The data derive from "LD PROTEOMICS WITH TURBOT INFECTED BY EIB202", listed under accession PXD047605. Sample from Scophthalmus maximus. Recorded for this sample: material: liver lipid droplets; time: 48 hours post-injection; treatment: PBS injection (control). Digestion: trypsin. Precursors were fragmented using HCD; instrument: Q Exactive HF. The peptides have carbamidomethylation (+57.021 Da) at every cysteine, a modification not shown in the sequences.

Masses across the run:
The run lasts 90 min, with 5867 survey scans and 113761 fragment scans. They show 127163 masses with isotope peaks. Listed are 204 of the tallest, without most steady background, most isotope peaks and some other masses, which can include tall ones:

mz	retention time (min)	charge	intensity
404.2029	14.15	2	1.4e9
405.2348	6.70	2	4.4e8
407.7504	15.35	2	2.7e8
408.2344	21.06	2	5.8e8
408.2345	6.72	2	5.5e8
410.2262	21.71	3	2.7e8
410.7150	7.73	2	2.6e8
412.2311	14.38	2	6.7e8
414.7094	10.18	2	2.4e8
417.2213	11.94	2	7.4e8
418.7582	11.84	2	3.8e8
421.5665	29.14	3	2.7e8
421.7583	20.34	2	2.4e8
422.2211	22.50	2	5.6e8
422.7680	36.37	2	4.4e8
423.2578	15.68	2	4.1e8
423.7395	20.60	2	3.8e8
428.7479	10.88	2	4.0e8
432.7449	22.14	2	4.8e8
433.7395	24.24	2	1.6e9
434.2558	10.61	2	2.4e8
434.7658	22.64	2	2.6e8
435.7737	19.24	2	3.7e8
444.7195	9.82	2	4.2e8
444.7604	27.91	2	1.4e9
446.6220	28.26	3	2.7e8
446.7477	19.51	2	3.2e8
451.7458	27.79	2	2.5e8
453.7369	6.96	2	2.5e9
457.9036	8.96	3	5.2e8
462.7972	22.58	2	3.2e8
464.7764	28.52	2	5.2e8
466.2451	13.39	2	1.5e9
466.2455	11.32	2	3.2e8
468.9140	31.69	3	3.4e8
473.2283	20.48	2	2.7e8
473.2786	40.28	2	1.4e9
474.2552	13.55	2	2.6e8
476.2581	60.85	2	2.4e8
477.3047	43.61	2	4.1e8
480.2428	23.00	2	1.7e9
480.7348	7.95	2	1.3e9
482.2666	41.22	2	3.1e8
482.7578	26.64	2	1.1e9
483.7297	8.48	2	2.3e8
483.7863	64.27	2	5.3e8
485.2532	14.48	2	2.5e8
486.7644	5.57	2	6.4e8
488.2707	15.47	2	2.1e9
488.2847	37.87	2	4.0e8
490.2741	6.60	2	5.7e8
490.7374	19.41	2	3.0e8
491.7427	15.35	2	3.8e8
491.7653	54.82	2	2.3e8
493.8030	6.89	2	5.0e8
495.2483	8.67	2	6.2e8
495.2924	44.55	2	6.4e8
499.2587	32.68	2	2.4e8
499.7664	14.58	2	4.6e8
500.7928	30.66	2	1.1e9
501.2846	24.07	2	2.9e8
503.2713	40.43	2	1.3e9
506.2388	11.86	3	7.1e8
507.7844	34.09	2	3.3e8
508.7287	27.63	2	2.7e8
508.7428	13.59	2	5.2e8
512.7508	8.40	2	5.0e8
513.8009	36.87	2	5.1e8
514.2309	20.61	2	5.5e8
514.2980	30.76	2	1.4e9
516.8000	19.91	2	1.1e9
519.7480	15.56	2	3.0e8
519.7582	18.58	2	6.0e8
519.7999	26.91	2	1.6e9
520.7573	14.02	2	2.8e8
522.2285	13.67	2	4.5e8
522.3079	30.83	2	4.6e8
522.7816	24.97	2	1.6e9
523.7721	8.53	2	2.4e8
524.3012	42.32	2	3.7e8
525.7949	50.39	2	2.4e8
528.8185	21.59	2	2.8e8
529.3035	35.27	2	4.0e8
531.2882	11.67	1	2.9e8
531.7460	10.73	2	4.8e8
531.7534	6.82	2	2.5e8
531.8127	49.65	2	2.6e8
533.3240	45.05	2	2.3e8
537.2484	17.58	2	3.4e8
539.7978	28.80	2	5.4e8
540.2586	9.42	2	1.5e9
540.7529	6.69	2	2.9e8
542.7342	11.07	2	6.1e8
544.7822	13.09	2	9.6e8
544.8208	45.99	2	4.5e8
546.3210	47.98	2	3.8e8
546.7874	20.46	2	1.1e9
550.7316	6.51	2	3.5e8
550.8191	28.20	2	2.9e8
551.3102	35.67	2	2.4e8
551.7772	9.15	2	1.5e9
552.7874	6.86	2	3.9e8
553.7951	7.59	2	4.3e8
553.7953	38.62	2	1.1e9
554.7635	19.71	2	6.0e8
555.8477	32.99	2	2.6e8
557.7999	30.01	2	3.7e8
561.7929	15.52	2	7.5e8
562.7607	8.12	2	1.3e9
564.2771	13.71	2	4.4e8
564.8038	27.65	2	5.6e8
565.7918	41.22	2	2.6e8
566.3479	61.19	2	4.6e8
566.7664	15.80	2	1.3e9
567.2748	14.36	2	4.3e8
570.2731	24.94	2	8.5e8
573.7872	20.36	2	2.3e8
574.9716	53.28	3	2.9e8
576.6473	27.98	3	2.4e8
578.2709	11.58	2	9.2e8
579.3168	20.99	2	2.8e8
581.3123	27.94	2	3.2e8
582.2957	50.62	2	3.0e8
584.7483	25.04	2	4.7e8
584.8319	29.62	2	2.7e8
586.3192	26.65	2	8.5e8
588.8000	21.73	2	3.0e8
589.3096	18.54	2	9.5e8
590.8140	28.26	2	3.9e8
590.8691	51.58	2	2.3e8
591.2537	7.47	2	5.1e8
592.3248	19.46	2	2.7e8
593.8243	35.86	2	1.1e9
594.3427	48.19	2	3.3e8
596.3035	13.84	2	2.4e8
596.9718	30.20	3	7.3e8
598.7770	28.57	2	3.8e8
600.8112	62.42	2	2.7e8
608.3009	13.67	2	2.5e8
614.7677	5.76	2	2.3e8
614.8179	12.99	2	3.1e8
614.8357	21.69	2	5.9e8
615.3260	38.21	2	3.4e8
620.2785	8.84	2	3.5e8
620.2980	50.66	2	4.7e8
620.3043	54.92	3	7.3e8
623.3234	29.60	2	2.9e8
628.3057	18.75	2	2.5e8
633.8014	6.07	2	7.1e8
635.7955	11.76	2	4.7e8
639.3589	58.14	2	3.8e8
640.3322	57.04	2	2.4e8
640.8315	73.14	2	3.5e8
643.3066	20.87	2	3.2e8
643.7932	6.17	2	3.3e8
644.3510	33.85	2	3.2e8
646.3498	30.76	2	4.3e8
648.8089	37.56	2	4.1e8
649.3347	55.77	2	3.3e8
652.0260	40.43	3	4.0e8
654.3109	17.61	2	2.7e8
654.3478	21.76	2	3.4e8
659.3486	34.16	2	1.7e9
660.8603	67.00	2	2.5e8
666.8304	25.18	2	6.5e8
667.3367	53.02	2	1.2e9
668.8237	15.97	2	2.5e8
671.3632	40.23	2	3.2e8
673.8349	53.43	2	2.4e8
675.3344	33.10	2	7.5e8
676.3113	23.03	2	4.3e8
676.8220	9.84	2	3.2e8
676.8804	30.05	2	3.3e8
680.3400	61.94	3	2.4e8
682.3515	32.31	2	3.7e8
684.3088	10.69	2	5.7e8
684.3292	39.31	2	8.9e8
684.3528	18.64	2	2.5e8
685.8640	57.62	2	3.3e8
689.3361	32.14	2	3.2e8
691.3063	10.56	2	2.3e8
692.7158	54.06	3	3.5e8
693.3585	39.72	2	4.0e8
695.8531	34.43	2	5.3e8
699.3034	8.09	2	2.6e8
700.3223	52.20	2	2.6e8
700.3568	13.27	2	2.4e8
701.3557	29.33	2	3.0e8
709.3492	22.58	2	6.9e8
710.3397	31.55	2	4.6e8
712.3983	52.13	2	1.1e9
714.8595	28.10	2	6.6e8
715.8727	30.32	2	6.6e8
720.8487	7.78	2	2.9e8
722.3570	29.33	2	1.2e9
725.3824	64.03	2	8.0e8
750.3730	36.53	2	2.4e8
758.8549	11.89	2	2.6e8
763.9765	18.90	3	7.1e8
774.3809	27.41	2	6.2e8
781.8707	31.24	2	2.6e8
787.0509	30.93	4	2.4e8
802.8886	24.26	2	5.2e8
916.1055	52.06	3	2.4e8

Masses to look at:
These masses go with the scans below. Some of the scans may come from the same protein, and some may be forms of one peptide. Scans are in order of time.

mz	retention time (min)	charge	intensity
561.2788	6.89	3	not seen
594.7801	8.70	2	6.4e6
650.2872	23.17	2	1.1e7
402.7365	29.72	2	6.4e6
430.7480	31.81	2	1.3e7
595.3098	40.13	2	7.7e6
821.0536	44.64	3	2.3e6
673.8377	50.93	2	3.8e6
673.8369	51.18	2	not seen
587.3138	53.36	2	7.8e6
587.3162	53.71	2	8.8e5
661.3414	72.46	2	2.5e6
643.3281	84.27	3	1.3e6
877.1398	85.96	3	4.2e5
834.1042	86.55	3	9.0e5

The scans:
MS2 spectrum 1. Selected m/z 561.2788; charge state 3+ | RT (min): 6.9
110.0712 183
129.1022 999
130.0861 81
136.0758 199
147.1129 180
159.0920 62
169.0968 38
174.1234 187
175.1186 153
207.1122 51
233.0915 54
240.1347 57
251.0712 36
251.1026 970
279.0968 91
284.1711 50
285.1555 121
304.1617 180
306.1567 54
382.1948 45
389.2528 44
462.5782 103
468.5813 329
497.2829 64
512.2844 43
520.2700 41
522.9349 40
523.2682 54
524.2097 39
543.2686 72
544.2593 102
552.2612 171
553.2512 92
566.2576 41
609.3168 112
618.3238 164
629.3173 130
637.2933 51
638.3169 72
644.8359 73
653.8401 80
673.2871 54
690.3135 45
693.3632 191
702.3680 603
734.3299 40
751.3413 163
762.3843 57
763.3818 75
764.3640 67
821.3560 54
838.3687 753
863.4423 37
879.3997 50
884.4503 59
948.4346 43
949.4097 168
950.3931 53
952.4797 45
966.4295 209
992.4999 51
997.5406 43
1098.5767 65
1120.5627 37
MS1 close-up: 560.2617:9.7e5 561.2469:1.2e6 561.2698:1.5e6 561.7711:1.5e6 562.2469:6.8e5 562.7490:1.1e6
Peak annotations:
- y1, 147.1129
- y2, 284.1711
- y4, 512.2844
- y7, 884.4503
- y8, 997.5406
- y9, 1098.5767
- y10++, 618.3238
- y11++, 653.8401
- y12++, 702.3680
- y12+++, 468.5813
- y13+++, 522.9349
- b2, 279.0968
- y1-H2O, 129.1022
- y1-NH3, 130.0861
- y10-H2O++, 609.3168
- y11-H2O++, 644.8359
- y12-H2O++, 693.3632
- a2, 251.1026
- internal PAH, 306.1567
- imm(H), 110.0712
- imm(Y), 136.0758
- y13+++ 13C, 523.2682
Best hit: DYPAHTLEDKEVHK
Match probability: 0.99
Other candidates: none

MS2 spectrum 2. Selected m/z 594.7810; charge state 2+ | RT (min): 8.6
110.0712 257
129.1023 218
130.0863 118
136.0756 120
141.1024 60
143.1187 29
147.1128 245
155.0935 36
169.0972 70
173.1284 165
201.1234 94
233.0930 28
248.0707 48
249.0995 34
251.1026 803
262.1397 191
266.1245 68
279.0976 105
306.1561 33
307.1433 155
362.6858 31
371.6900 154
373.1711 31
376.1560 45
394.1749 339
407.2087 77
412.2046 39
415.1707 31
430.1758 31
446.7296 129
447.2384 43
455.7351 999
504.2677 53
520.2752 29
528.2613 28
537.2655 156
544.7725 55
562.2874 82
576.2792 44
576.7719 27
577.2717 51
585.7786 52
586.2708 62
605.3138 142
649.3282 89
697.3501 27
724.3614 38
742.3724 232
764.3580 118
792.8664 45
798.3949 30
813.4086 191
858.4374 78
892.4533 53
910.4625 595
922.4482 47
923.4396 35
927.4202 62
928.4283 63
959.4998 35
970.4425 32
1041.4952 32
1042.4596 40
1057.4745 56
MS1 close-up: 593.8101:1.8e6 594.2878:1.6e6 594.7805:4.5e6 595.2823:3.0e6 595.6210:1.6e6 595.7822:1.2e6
Against scan 1, this peptide measures about 493.27 Da lighter. The peaks in common include that scan's b2 and y1. Moved by the same mass, divided by the ion's charge: scan 1's y8 to 504.2677 (y4 here), y9 to 605.3138 (y5 here), y10++ to 371.6900 (y6++ here), y11++ to 407.2087 (y7++ here), y12++ to 455.7351 (y8++ here).
Peak annotations:
- y1, 147.1128
- y2, 262.1397
- y4, 504.2677
- y5, 605.3138
- y6, 742.3724
- y6++, 371.6900
- y7, 813.4086
- y7++, 407.2087
- y8, 910.4625
- y8++, 455.7351
- y9++, 537.2655
- b2, 279.0976
- b8, 927.4202
- y1-H2O, 129.1023
- y1-NH3, 130.0863
- y3-H2O, 373.1711
- y6-H2O, 724.3614
- y6-H2O++, 362.6858
- y8-H2O, 892.4533
- y8-H2O++, 446.7296
- y9-H2O++, 528.2613
- a2, 251.1026
- parent-H2O++, 585.7786
- parent-NH3++, 586.2708
- internal PA-CO, 141.1024
- internal PA, 169.0972
- internal PAH, 306.1561
- internal PAHTLE, 649.3282
- imm(H), 110.0712
- imm(Y), 136.0756
- b8 13C, 928.4283
Best hit: DYPAHTLEDK
Match probability: 0.99
Other candidates: none
Looks chimeric with: SLYNHISGDTSGDYKK, charge 3, m/z 595.62; its peaks: b2 201.1234, y6 697.3501, y7 798.3949, y9 970.4425, y10 1057.4745

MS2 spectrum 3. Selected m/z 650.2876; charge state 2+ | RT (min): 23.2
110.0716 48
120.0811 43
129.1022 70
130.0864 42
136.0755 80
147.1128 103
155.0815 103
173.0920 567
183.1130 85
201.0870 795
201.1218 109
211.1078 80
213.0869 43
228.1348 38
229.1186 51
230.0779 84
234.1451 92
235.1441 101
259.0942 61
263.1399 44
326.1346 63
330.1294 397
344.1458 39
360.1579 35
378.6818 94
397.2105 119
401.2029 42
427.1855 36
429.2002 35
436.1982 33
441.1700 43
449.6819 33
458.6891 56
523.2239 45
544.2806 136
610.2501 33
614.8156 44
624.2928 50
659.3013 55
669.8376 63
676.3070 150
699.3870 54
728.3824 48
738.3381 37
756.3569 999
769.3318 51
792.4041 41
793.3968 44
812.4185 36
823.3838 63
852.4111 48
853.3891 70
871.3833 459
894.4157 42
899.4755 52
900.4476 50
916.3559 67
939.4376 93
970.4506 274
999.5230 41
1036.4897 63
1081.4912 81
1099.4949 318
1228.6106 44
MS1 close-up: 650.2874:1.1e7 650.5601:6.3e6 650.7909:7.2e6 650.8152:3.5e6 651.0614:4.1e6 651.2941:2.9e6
Peak annotations:
- y1, 147.1128
- y2, 234.1451
- y3, 397.2105
- y4, 544.2806
- y5, 659.3013
- y6, 756.3569
- y6++, 378.6818
- y7, 871.3833
- y7++, 436.1982
- y8, 970.4506
- y9, 1099.4949
- b2, 201.0870
- b3, 330.1294
- b4, 429.2002
- y1-H2O, 129.1022
- y1-NH3, 130.0864
- y7-H2O++, 427.1855
- y9-H2O, 1081.4912
- a2, 173.0920
- a4, 401.2029
- internal EV-CO, 201.1218
- internal EV-H2O, 211.1078
- internal DP, 213.0869
- internal EV, 229.1186
- internal EE, 259.0942
- internal EVD-H2O, 326.1346
- internal EVD, 344.1458
- internal PDF, 360.1579
- internal PDFYS, 610.2501
- imm(F), 120.0811
- imm(Y), 136.0755
Best hit: AEEVDPDFYSK
Match probability: 0.90
Other candidates: none

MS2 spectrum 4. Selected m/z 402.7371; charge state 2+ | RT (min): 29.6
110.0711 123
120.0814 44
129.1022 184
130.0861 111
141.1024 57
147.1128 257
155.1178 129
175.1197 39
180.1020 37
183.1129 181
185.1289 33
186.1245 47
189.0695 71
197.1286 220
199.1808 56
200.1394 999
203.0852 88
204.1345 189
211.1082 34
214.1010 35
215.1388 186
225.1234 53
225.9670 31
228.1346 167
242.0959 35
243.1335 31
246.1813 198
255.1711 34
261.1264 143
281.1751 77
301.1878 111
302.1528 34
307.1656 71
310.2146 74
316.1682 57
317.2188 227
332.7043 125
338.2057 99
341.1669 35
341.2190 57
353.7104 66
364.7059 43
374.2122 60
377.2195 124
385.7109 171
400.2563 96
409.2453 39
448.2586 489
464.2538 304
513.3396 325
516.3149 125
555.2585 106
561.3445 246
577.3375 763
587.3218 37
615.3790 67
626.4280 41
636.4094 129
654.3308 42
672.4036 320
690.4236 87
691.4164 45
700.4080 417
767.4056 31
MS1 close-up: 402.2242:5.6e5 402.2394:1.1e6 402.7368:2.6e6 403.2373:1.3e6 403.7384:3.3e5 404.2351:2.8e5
Peak annotations:
- y1, 147.1128
- y2, 204.1345
- y3, 317.2188
- y4, 464.2538
- y5, 577.3375
- y6, 690.4236
- b2, 228.1346
- b3, 341.2190
- y1-H2O, 129.1022
- y1-NH3, 130.0861
- y2-H2O, 186.1245
- y4-CH4SO, 400.2563
- y5-CH4SO, 513.3396
- y6-CH4SO, 626.4280
- b2-NH3, 211.1082
- a2, 200.1394
- internal LLM(ox), 374.2122
Best hit: NLLM(ox)LGK
Match probability: 0.95
Other candidates: none

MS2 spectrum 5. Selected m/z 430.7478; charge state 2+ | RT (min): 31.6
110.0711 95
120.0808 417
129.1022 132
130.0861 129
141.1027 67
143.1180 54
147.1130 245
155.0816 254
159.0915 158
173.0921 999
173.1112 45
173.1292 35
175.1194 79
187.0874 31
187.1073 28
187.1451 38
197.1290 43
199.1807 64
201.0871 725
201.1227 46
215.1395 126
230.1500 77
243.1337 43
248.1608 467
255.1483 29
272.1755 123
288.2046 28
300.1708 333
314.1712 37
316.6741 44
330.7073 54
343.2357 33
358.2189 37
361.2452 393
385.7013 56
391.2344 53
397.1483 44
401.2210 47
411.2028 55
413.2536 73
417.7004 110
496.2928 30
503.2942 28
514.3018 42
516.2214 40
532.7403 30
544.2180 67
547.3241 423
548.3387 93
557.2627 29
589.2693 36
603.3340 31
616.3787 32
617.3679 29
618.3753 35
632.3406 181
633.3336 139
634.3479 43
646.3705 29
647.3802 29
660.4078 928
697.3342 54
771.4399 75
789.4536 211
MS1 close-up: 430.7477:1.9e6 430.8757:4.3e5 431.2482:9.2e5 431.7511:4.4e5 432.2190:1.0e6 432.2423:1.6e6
Peak annotations:
- y1, 147.1130
- y2, 248.1608
- y3, 361.2452
- y4, 547.3241
- y5, 660.4078
- y5++, 330.7073
- y6, 789.4536
- b2, 201.0871
- b3, 314.1712
- y1-H2O, 129.1022
- y1-NH3, 130.0861
- y2-H2O, 230.1500
- y3-H2O, 343.2357
- y6-H2O, 771.4399
- a2, 173.0921
- internal LT-CO, 187.1451
- internal LT-H2O, 197.1290
- internal LT, 215.1395
- internal EL, 243.1337
- internal LW-CO, 272.1755
- internal LW, 300.1708
- internal WLT, 401.2210
- internal LWL, 413.2536
- internal LWLT, 514.3018
- imm(W), 159.0915
Best hit: AELWLTK
Match probability: 0.99
Other candidates: none

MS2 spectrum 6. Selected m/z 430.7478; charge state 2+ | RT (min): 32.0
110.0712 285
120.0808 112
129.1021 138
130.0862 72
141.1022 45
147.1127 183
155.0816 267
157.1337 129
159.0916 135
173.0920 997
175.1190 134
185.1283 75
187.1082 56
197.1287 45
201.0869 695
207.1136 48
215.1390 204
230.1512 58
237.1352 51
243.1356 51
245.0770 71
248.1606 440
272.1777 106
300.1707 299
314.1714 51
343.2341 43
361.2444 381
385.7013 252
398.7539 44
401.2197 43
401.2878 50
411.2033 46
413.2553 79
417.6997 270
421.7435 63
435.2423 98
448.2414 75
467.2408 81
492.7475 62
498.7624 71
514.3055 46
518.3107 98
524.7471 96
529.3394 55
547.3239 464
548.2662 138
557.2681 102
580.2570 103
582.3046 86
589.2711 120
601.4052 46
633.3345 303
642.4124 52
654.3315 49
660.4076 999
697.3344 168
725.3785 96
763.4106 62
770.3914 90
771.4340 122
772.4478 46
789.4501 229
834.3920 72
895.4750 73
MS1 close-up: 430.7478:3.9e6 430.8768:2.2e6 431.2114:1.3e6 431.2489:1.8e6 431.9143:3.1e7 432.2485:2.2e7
Same precursor as scan 5 and at about the same time. Recurring here: scan 5's b2, b3, y1, y2, y3, y4, y5 and y6.
Peak annotations:
- y1, 147.1127
- y2, 248.1606
- y3, 361.2444
- y4, 547.3239
- y5, 660.4076
- y6, 789.4501
- b2, 201.0869
- b3, 314.1714
- y1-H2O, 129.1021
- y1-NH3, 130.0862
- y2-H2O, 230.1512
- y3-H2O, 343.2341
- y6-H2O, 771.4340
- a2, 173.0920
- parent-H2O++, 421.7435
- internal LT-H2O, 197.1287
- internal LT, 215.1390
- internal EL, 243.1356
- internal LW-CO, 272.1777
- internal LW, 300.1707
- internal WLT, 401.2197
- internal LWL, 413.2553
- internal LWLT, 514.3055
- imm(W), 159.0916
Best hit: AELWLTK
Match probability: 0.99
Other candidates: none

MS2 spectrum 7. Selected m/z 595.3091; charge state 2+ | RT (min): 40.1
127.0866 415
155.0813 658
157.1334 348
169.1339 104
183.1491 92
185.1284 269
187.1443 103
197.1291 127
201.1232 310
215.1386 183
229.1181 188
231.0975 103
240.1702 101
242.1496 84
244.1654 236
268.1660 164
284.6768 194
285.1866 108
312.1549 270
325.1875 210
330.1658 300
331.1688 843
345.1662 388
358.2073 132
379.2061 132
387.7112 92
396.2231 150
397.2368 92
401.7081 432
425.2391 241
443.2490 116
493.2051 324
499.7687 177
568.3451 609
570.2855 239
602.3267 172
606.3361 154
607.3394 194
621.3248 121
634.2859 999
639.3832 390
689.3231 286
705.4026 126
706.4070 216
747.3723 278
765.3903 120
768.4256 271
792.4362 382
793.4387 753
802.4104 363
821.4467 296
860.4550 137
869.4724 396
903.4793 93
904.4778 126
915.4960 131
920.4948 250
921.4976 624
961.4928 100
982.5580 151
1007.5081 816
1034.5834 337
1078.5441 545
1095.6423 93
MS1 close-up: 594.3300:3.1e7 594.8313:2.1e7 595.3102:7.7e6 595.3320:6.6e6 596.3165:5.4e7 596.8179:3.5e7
Peak annotations:
- y6, 634.2859
- y7, 747.3723
- y8, 860.4550
- y9, 961.4928
- b2, 229.1181
- b3, 330.1658
- b4, 443.2490
- y6-CH4SO, 570.2855
- b3-H2O, 312.1549
- b4-H2O, 425.2391
- a2, 201.1232
Best hit: DLTLLPGM(ox)EGK
Match probability: 0.90
Other candidates: none
Looks chimeric with: GPLQSVQVFGR, charge 2, m/z 594.33; its peaks: b2 155.0813, b3 268.1660, y3 379.2061, b4 396.2231, y5 606.3361, y6 705.4026, y7 792.4362, y8 920.4948

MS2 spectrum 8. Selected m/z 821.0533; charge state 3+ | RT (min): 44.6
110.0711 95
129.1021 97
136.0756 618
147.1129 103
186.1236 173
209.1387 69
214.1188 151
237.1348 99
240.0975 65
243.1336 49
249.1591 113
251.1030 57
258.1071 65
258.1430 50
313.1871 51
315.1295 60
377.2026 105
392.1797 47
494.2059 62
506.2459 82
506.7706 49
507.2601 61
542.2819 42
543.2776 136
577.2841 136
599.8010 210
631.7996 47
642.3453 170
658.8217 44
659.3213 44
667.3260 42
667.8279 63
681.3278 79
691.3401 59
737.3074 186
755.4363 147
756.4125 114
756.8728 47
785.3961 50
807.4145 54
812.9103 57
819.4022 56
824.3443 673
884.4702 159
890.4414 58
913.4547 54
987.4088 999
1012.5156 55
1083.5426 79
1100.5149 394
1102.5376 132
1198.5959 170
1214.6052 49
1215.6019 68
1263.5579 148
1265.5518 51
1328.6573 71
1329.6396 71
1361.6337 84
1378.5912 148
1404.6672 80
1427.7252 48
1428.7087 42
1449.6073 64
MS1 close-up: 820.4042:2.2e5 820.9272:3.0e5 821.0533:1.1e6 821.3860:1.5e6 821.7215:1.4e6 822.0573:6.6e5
Peak annotations:
- y1, 147.1129
- y3, 377.2026
- y4, 506.2459
- y5, 577.2841
- y6, 737.3074
- y7, 824.3443
- y8, 987.4088
- y8++, 494.2059
- y10, 1263.5579
- y11, 1378.5912
- y12, 1449.6073
- b5, 543.2776
- b6, 642.3453
- b7, 755.4363
- b8, 884.4702
- b9, 1012.5156
- b9++, 506.7706
- b10++, 542.2819
- b11, 1198.5959
- b11++, 599.8010
- b12, 1361.6337
- b12++, 681.3278
- b14++, 819.4022
- y2-H2O, 258.1430
- a2, 129.1021
- internal GK, 186.1236
- internal EQ-H2O, 240.0975
- internal LE, 243.1336
- internal YS, 251.1030
- internal EQ, 258.1071
- internal QAD, 315.1295
- internal DYL, 392.1797
- imm(Y), 136.0756
Best hit: VGKEEVLEQADYLYSCAETEK
Match probability: 0.99
Other candidates: none

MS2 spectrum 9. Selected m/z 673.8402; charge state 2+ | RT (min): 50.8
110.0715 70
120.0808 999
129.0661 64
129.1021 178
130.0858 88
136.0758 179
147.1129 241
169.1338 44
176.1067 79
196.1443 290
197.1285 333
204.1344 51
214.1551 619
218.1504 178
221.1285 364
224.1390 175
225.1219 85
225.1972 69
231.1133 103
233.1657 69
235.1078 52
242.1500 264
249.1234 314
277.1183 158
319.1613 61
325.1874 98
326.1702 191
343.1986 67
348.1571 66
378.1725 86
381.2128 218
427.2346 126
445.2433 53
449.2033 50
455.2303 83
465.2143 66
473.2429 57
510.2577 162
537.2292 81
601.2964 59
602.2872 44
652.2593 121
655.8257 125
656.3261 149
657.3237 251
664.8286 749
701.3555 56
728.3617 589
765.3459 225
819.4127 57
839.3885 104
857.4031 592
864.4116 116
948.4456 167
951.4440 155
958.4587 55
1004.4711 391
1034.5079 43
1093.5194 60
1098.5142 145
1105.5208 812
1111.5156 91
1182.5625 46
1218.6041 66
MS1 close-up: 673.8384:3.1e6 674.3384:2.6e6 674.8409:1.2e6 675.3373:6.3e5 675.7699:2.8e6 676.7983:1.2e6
Peak annotations:
- y1, 147.1129
- y2, 218.1504
- y3, 381.2128
- y4, 510.2577
- y5, 657.3237
- y6, 728.3617
- y7, 857.4031
- y8, 1004.4711
- y9, 1105.5208
- y10, 1218.6041
- b2, 242.1500
- b3, 343.1986
- y1-H2O, 129.1021
- y1-NH3, 130.0858
- y7-H2O, 839.3885
- b2-H2O, 224.1390
- b2-NH3, 225.1219
- b3-H2O, 325.1874
- b3-NH3, 326.1702
- b4-NH3, 473.2429
- b5-H2O, 601.2964
- b5-NH3, 602.2872
- b8-H2O, 948.4456
- b9-H2O, 1111.5156
- a2, 214.1551
- parent-H2O++, 664.8286
- internal TF-CO, 221.1285
- internal TF-H2O, 231.1133
- internal YA, 235.1078
- internal TF, 249.1234
- internal FE, 277.1183
- internal FEA, 348.1571
- internal TFEA, 449.2033
- imm(F), 120.0808
- imm(Y), 136.0758
Best hit: QLTFEAFEYAK
Match probability: 0.90
Other candidates: none

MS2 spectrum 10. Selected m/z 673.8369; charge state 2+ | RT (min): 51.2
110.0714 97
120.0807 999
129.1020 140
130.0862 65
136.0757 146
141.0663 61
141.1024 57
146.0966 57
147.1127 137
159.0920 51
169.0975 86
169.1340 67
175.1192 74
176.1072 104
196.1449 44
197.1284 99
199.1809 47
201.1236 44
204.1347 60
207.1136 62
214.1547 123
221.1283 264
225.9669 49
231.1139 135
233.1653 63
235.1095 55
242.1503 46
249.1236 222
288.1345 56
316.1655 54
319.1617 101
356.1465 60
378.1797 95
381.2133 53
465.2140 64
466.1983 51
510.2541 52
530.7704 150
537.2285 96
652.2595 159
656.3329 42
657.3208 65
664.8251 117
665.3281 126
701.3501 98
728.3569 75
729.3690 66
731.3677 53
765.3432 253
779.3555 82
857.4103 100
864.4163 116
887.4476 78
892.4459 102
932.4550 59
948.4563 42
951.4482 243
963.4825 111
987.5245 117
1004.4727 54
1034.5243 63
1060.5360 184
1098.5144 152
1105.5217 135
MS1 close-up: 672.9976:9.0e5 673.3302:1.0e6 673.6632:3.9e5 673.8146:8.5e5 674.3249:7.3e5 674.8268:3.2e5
Same precursor as scan 9 and at about the same time. The peaks in common include that scan's y1, y3, y4, y5, y6, y7, y8 and y9.
Peak annotations:
- y1, 147.1127
- y3, 381.2133
- y4, 510.2541
- y5, 657.3208
- y6, 728.3569
- y7, 857.4103
- y8, 1004.4727
- y9, 1105.5217
- b2, 242.1503
- y1-H2O, 129.1020
- y1-NH3, 130.0862
- y2-NH3, 201.1236
- a2, 214.1547
- parent-H2O++, 664.8251
- parent-NH3++, 665.3281
- imm(F), 120.0807
- imm(Y), 136.0757
Best hit: QLTFEAFEYAK
Match probability: 0.99
Other candidates: none

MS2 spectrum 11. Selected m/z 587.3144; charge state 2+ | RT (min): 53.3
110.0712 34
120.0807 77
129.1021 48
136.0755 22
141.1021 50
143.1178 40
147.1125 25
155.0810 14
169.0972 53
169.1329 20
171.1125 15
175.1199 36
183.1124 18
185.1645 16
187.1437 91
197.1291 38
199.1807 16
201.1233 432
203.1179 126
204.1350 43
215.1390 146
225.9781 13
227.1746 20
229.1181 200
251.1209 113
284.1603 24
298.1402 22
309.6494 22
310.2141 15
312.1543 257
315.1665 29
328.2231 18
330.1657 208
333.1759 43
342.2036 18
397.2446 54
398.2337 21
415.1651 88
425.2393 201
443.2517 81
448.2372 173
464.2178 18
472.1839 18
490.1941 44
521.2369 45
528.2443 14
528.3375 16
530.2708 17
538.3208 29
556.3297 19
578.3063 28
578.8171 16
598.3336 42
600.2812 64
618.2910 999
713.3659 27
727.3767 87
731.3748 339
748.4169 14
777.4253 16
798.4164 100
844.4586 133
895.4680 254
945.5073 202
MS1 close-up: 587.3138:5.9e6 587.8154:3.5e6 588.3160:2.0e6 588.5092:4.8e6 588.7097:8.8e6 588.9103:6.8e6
Against scan 7, this peptide measures about 15.99 Da lighter. Shared peaks include that scan's b2, b3 and b4. Shifted by that mass: scan 7's y6 to 618.2910, y7 to 731.3748, y8 to 844.4586, y9 to 945.5073.
Peak annotations:
- y1, 147.1125
- y2, 204.1350
- y3, 333.1759
- y4, 464.2178
- y5, 521.2369
- y6, 618.2910
- y6++, 309.6494
- y7, 731.3748
- y8, 844.4586
- y9, 945.5073
- b2, 229.1181
- b3, 330.1657
- b4, 443.2517
- b5, 556.3297
- y1-H2O, 129.1021
- y3-H2O, 315.1665
- y6-H2O, 600.2812
- y7-H2O, 713.3659
- b3-H2O, 312.1543
- b4-H2O, 425.2393
- b5-H2O, 538.3208
- a2, 201.1233
- a5, 528.3375
- parent-H2O++, 578.3063
- internal PG, 155.0810
- internal LT-CO, 187.1437
- internal LT-H2O, 197.1291
- internal LL-CO, 199.1807
- internal LT, 215.1390
- internal LL, 227.1746
- internal LTL-H2O, 310.2141
- internal LTL, 328.2231
- internal PGME, 415.1651
- internal PGMEG, 472.1839
Best hit: DLTLLPGMEGK
Match probability: 0.99
Other candidates: none

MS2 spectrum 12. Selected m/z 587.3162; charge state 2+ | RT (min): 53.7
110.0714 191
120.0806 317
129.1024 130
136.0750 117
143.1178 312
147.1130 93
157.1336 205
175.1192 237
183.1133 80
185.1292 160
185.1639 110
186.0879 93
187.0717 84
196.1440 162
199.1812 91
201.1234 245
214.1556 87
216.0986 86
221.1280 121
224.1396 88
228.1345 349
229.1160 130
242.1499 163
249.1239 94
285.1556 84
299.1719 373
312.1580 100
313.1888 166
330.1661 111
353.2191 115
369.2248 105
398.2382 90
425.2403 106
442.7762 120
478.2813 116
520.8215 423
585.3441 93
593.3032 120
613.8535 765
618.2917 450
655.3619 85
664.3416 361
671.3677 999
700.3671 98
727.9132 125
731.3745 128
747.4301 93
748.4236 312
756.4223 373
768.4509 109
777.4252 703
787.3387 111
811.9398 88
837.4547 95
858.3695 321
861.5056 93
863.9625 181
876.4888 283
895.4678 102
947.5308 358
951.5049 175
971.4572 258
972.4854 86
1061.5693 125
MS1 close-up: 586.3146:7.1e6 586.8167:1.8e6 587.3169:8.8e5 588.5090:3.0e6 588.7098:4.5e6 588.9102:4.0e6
Same precursor as scan 11 and at about the same time. Recurring here: scan 11's b2, b3, y1, y6 and y7.
Peak annotations:
- y1, 147.1130
- y6, 618.2917
- y7, 731.3745
- b2, 229.1160
- b3, 330.1661
- y1-H2O, 129.1024
- b3-H2O, 312.1580
- b4-H2O, 425.2403
- a2, 201.1234
Best hit: DLTLLPGMEGK
Match probability: 0.90
Other candidates: none
Looks chimeric with: INAVLADFVGR, charge 2, m/z 587.84; its peaks: y1 175.1192, b2 228.1345, b3 299.1719, b4 398.2382, y5 593.3032, y6 664.3416, y7 777.4252, y8 876.4888, y9 947.5308, y10 1061.5693

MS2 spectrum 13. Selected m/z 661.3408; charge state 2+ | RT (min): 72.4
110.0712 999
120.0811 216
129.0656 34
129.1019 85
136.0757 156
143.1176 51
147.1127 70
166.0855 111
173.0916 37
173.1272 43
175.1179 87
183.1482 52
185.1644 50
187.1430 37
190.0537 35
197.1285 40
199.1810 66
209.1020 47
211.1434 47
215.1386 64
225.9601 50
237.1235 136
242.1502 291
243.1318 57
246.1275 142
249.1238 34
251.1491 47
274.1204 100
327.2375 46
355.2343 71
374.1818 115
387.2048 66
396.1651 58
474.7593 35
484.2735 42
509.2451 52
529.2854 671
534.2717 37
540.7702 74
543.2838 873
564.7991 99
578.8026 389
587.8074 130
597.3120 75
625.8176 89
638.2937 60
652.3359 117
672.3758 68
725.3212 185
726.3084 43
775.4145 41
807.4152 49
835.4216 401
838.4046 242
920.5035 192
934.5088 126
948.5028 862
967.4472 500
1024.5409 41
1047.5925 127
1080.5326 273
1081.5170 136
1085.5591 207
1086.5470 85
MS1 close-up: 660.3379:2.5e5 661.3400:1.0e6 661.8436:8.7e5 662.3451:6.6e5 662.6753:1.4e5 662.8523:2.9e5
Peak annotations:
- y1, 175.1179
- y5, 638.2937
- y6, 725.3212
- y7, 838.4046
- y8, 967.4472
- y9, 1080.5326
- y9++, 540.7702
- y10++, 597.3120
- y11++, 625.8176
- b2, 129.0656
- b3, 242.1502
- b4, 355.2343
- b5, 484.2735
- a4, 327.2375
- parent-H2O++, 652.3359
- imm(Y), 136.0757
Best hit: AGLLELSDQGYR
Match probability: 0.60
Other candidates: AGLELLSDQGYR 0.15; something unlisted 0.25
The peaks leave doubt about the order of one residue pair.

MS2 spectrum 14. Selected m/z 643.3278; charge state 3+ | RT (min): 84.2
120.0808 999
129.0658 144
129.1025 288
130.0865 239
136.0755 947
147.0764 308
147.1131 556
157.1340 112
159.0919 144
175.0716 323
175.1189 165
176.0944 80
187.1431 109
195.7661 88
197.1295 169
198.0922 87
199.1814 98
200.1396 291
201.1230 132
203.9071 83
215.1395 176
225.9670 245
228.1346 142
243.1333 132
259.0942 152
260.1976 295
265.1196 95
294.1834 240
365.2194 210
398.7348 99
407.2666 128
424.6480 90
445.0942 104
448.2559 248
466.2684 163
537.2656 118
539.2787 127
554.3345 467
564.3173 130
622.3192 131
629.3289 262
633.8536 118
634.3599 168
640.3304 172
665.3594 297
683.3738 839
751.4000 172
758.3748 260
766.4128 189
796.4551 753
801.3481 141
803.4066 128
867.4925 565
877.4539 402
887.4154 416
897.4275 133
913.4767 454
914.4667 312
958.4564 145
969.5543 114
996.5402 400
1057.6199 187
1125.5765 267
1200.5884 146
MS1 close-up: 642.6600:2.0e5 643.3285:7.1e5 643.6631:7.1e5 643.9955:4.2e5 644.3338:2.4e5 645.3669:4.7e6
Peak annotations:
- y1, 147.1131
- y2, 260.1976
- y3, 407.2666
- y4, 554.3345
- y5, 683.3738
- y6, 796.4551
- y6++, 398.7348
- y7, 867.4925
- y8, 996.5402
- y9, 1125.5765
- y15++, 877.4539
- b2, 175.0716
- b6, 539.2787
- b7, 640.3304
- b8, 803.4066
- y1-H2O, 129.1025
- y1-NH3, 130.0865
- y5-H2O, 665.3594
- b7-H2O, 622.3192
- a2, 147.0764
- internal PV, 197.1295
- internal LE-CO, 215.1395
- internal LE, 243.1333
- internal EE, 259.0942
- internal TY, 265.1196
- internal PPV, 294.1834
- internal PPVA, 365.2194
- internal PPVAT, 466.2684
- internal PPVATY, 629.3289
- imm(F), 120.0808
- imm(Y), 136.0755
Best hit: SSPPVATYEEALEFFLK
Match probability: 0.99
Other candidates: none

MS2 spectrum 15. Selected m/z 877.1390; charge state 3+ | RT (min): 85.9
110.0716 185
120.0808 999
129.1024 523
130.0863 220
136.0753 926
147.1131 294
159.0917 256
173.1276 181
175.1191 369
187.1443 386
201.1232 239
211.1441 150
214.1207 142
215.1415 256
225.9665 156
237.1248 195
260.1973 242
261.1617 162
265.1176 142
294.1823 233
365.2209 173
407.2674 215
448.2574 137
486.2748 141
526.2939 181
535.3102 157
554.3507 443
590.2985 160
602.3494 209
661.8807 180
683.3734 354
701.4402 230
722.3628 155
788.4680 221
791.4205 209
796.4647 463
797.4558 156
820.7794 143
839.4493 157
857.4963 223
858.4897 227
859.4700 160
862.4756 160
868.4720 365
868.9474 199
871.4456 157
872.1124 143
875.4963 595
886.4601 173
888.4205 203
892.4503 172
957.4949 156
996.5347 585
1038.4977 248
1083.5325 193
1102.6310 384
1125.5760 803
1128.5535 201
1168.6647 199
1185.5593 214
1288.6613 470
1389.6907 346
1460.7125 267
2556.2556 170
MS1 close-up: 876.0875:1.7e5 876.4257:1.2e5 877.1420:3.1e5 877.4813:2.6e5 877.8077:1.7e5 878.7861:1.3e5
Peak annotations:
- y1, 147.1131
- y2, 260.1973
- y3, 407.2674
- y5, 683.3734
- y6, 796.4647
- y8, 996.5347
- y9, 1125.5760
- y10, 1288.6613
- y11, 1389.6907
- y12, 1460.7125
- b7, 701.4402
- b8, 788.4680
- b9, 875.4963
- b11++, 535.3102
- b12, 1168.6647
- y1-H2O, 129.1024
- y1-NH3, 130.0863
- y12-NH3++, 722.3628
- y15-NH3++, 868.9474
- b2-NH3, 211.1441
- b9-H2O, 857.4963
- b11-H2O++, 526.2939
- b14-H2O++, 661.8807
- internal AAA, 214.1207
- internal TY-CO, 237.1248
- internal LF, 261.1617
- internal TY, 265.1176
- internal PPV, 294.1823
- internal PPVA, 365.2209
- imm(F), 120.0808
- imm(Y), 136.0753
Best hit: KVAAALFSSPPVATYEEALEFFLK via the M+1 peak
Match probability: 0.99
Other candidates: none

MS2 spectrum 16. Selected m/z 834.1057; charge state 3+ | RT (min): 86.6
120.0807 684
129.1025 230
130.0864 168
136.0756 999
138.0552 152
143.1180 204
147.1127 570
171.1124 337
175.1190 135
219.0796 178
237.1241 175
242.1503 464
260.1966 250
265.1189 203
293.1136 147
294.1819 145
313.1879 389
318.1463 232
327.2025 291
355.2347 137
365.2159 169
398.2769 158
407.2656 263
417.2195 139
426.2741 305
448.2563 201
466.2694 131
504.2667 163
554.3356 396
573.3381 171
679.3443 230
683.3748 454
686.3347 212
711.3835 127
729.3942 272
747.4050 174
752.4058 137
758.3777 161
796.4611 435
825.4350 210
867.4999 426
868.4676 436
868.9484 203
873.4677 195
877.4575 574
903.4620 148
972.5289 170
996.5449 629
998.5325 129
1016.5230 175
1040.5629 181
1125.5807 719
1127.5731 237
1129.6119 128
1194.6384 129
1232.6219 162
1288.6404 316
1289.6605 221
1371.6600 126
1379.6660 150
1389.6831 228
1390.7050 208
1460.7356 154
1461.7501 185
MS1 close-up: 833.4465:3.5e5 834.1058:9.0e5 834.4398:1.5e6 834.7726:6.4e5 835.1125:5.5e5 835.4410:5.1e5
Against scan 14, the neutral mass is about 572.33 Da heavier. Recurring here: that scan's y3, y4, y5, y6, y7, y8, y9 and y15++. Shifted by that mass: scan 14's b2 to 747.4050 (b8 here).
Peak annotations:
- y1, 147.1127
- y2, 260.1966
- y3, 407.2656
- y4, 554.3356
- y5, 683.3748
- y6, 796.4611
- y7, 867.4999
- y8, 996.5449
- y9, 1125.5807
- y10, 1288.6404
- y11, 1389.6831
- y12, 1460.7356
- y15++, 877.4575
- b2, 171.1124
- b3, 242.1503
- b4, 313.1879
- b5, 426.2741
- b6, 573.3381
- b8, 747.4050
- b11, 1040.5629
- y1-H2O, 129.1025
- y1-NH3, 130.0864
- y11-H2O++, 686.3347
- y15-NH3++, 868.9484
- b8-H2O, 729.3942
- b13-H2O, 1194.6384
- a2, 143.1180
- a5, 398.2769
- internal TY-CO, 237.1241
- internal TY, 265.1189
- internal YE, 293.1136
- internal PPV, 294.1819
- internal AAAL, 327.2025
- internal PPVA, 365.2159
- internal PPVAT, 466.2694
- imm(F), 120.0807
- imm(Y), 136.0756
- y12 13C, 1461.7501
Best hit: VAAALFSSPPVATYEEALEFFLK
Match probability: 0.99
Other candidates: none
Looks chimeric with: AM(ox)VVYVIDTIM(ox)EMVQQIDLEK, charge 3, m/z 834.08; its peaks: b2 219.0796, b3 318.1463, b4 417.2195, y4 504.2667, b6 679.3443, y7 873.4677, y10 1232.6219

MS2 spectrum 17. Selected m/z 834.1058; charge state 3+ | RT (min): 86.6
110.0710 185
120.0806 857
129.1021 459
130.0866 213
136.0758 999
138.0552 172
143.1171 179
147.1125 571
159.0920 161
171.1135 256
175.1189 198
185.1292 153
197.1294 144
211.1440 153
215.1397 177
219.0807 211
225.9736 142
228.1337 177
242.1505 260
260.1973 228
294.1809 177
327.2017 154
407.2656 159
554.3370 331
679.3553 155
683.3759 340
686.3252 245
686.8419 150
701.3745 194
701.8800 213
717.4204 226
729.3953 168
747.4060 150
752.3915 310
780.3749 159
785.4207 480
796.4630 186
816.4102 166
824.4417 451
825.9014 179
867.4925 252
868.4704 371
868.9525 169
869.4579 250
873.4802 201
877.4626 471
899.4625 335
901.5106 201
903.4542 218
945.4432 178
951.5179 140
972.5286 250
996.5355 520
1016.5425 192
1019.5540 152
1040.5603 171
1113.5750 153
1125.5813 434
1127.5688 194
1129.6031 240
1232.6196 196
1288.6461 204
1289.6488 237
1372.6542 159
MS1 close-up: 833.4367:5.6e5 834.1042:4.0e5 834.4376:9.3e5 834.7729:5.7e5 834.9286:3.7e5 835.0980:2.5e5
The same precursor as scan 16 and at about the same time. Shared peaks include that scan's y4, y5, y6, y7, y8, y9, y10 and y15++.
Peak annotations:
- y1, 147.1125
- y2, 260.1973
- y3, 407.2656
- y4, 554.3370
- y5, 683.3759
- y6, 796.4630
- y7, 867.4925
- y8, 996.5355
- y9, 1125.5813
- y10, 1288.6461
- y15++, 877.4626
- b2, 171.1135
- b3, 242.1505
- b8, 747.4060
- y1-H2O, 129.1021
- y1-NH3, 130.0866
- y11-NH3, 1372.6542
- y11-NH3++, 686.8419
- y15-NH3++, 868.9525
- b8-H2O, 729.3953
- a2, 143.1171
- internal AL, 185.1292
- internal PV, 197.1294
- internal PPV, 294.1809
- internal AAAL, 327.2017
- imm(F), 120.0806
- imm(Y), 136.0758
- y15-NH3++ 13C, 869.4579
- y10 13C, 1289.6488
Best hit: VAAALFSSPPVATYEEALEFFLK
Match probability: 0.99
Other candidates: none

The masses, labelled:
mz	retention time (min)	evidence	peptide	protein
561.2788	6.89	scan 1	DYPAHTLEDKEVHK	rmdn1
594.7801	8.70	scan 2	DYPAHTLEDK	rmdn1
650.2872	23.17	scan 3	AEEVDPDFYSK	rmdn1
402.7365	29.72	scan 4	NLLM(ox)LGK	rmdn1
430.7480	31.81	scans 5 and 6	AELWLTK	rmdn1
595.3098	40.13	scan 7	DLTLLPGM(ox)EGK	rmdn1
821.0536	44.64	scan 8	VGKEEVLEQADYLYSCAETEK	rmdn1
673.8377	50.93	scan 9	QLTFEAFEYAK	rmdn1
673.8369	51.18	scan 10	QLTFEAFEYAK	rmdn1
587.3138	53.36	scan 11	DLTLLPGMEGK	rmdn1
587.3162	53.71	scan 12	DLTLLPGMEGK	rmdn1
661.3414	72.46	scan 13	AGLLELSDQGYR (uncertain)	-
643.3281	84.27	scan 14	SSPPVATYEEALEFFLK	rmdn1
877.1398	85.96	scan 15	KVAAALFSSPPVATYEEALEFFLK via the M+1 peak	rmdn1
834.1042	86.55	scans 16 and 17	VAAALFSSPPVATYEEALEFFLK	rmdn1

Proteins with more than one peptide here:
- Scans 1, 2, 3, 4, 5, 6, 7, 8, 9, 10, 11, 12, 14, 15, 16 and 17: 11 peptides of Regulator of microtubule dynamics protein 1 (rmdn1, A0A8D2ZIY3). These scans cover residues 122-142, 168-178, 182-192, 268-309, 320-326 and 329-342 of its 352 residues.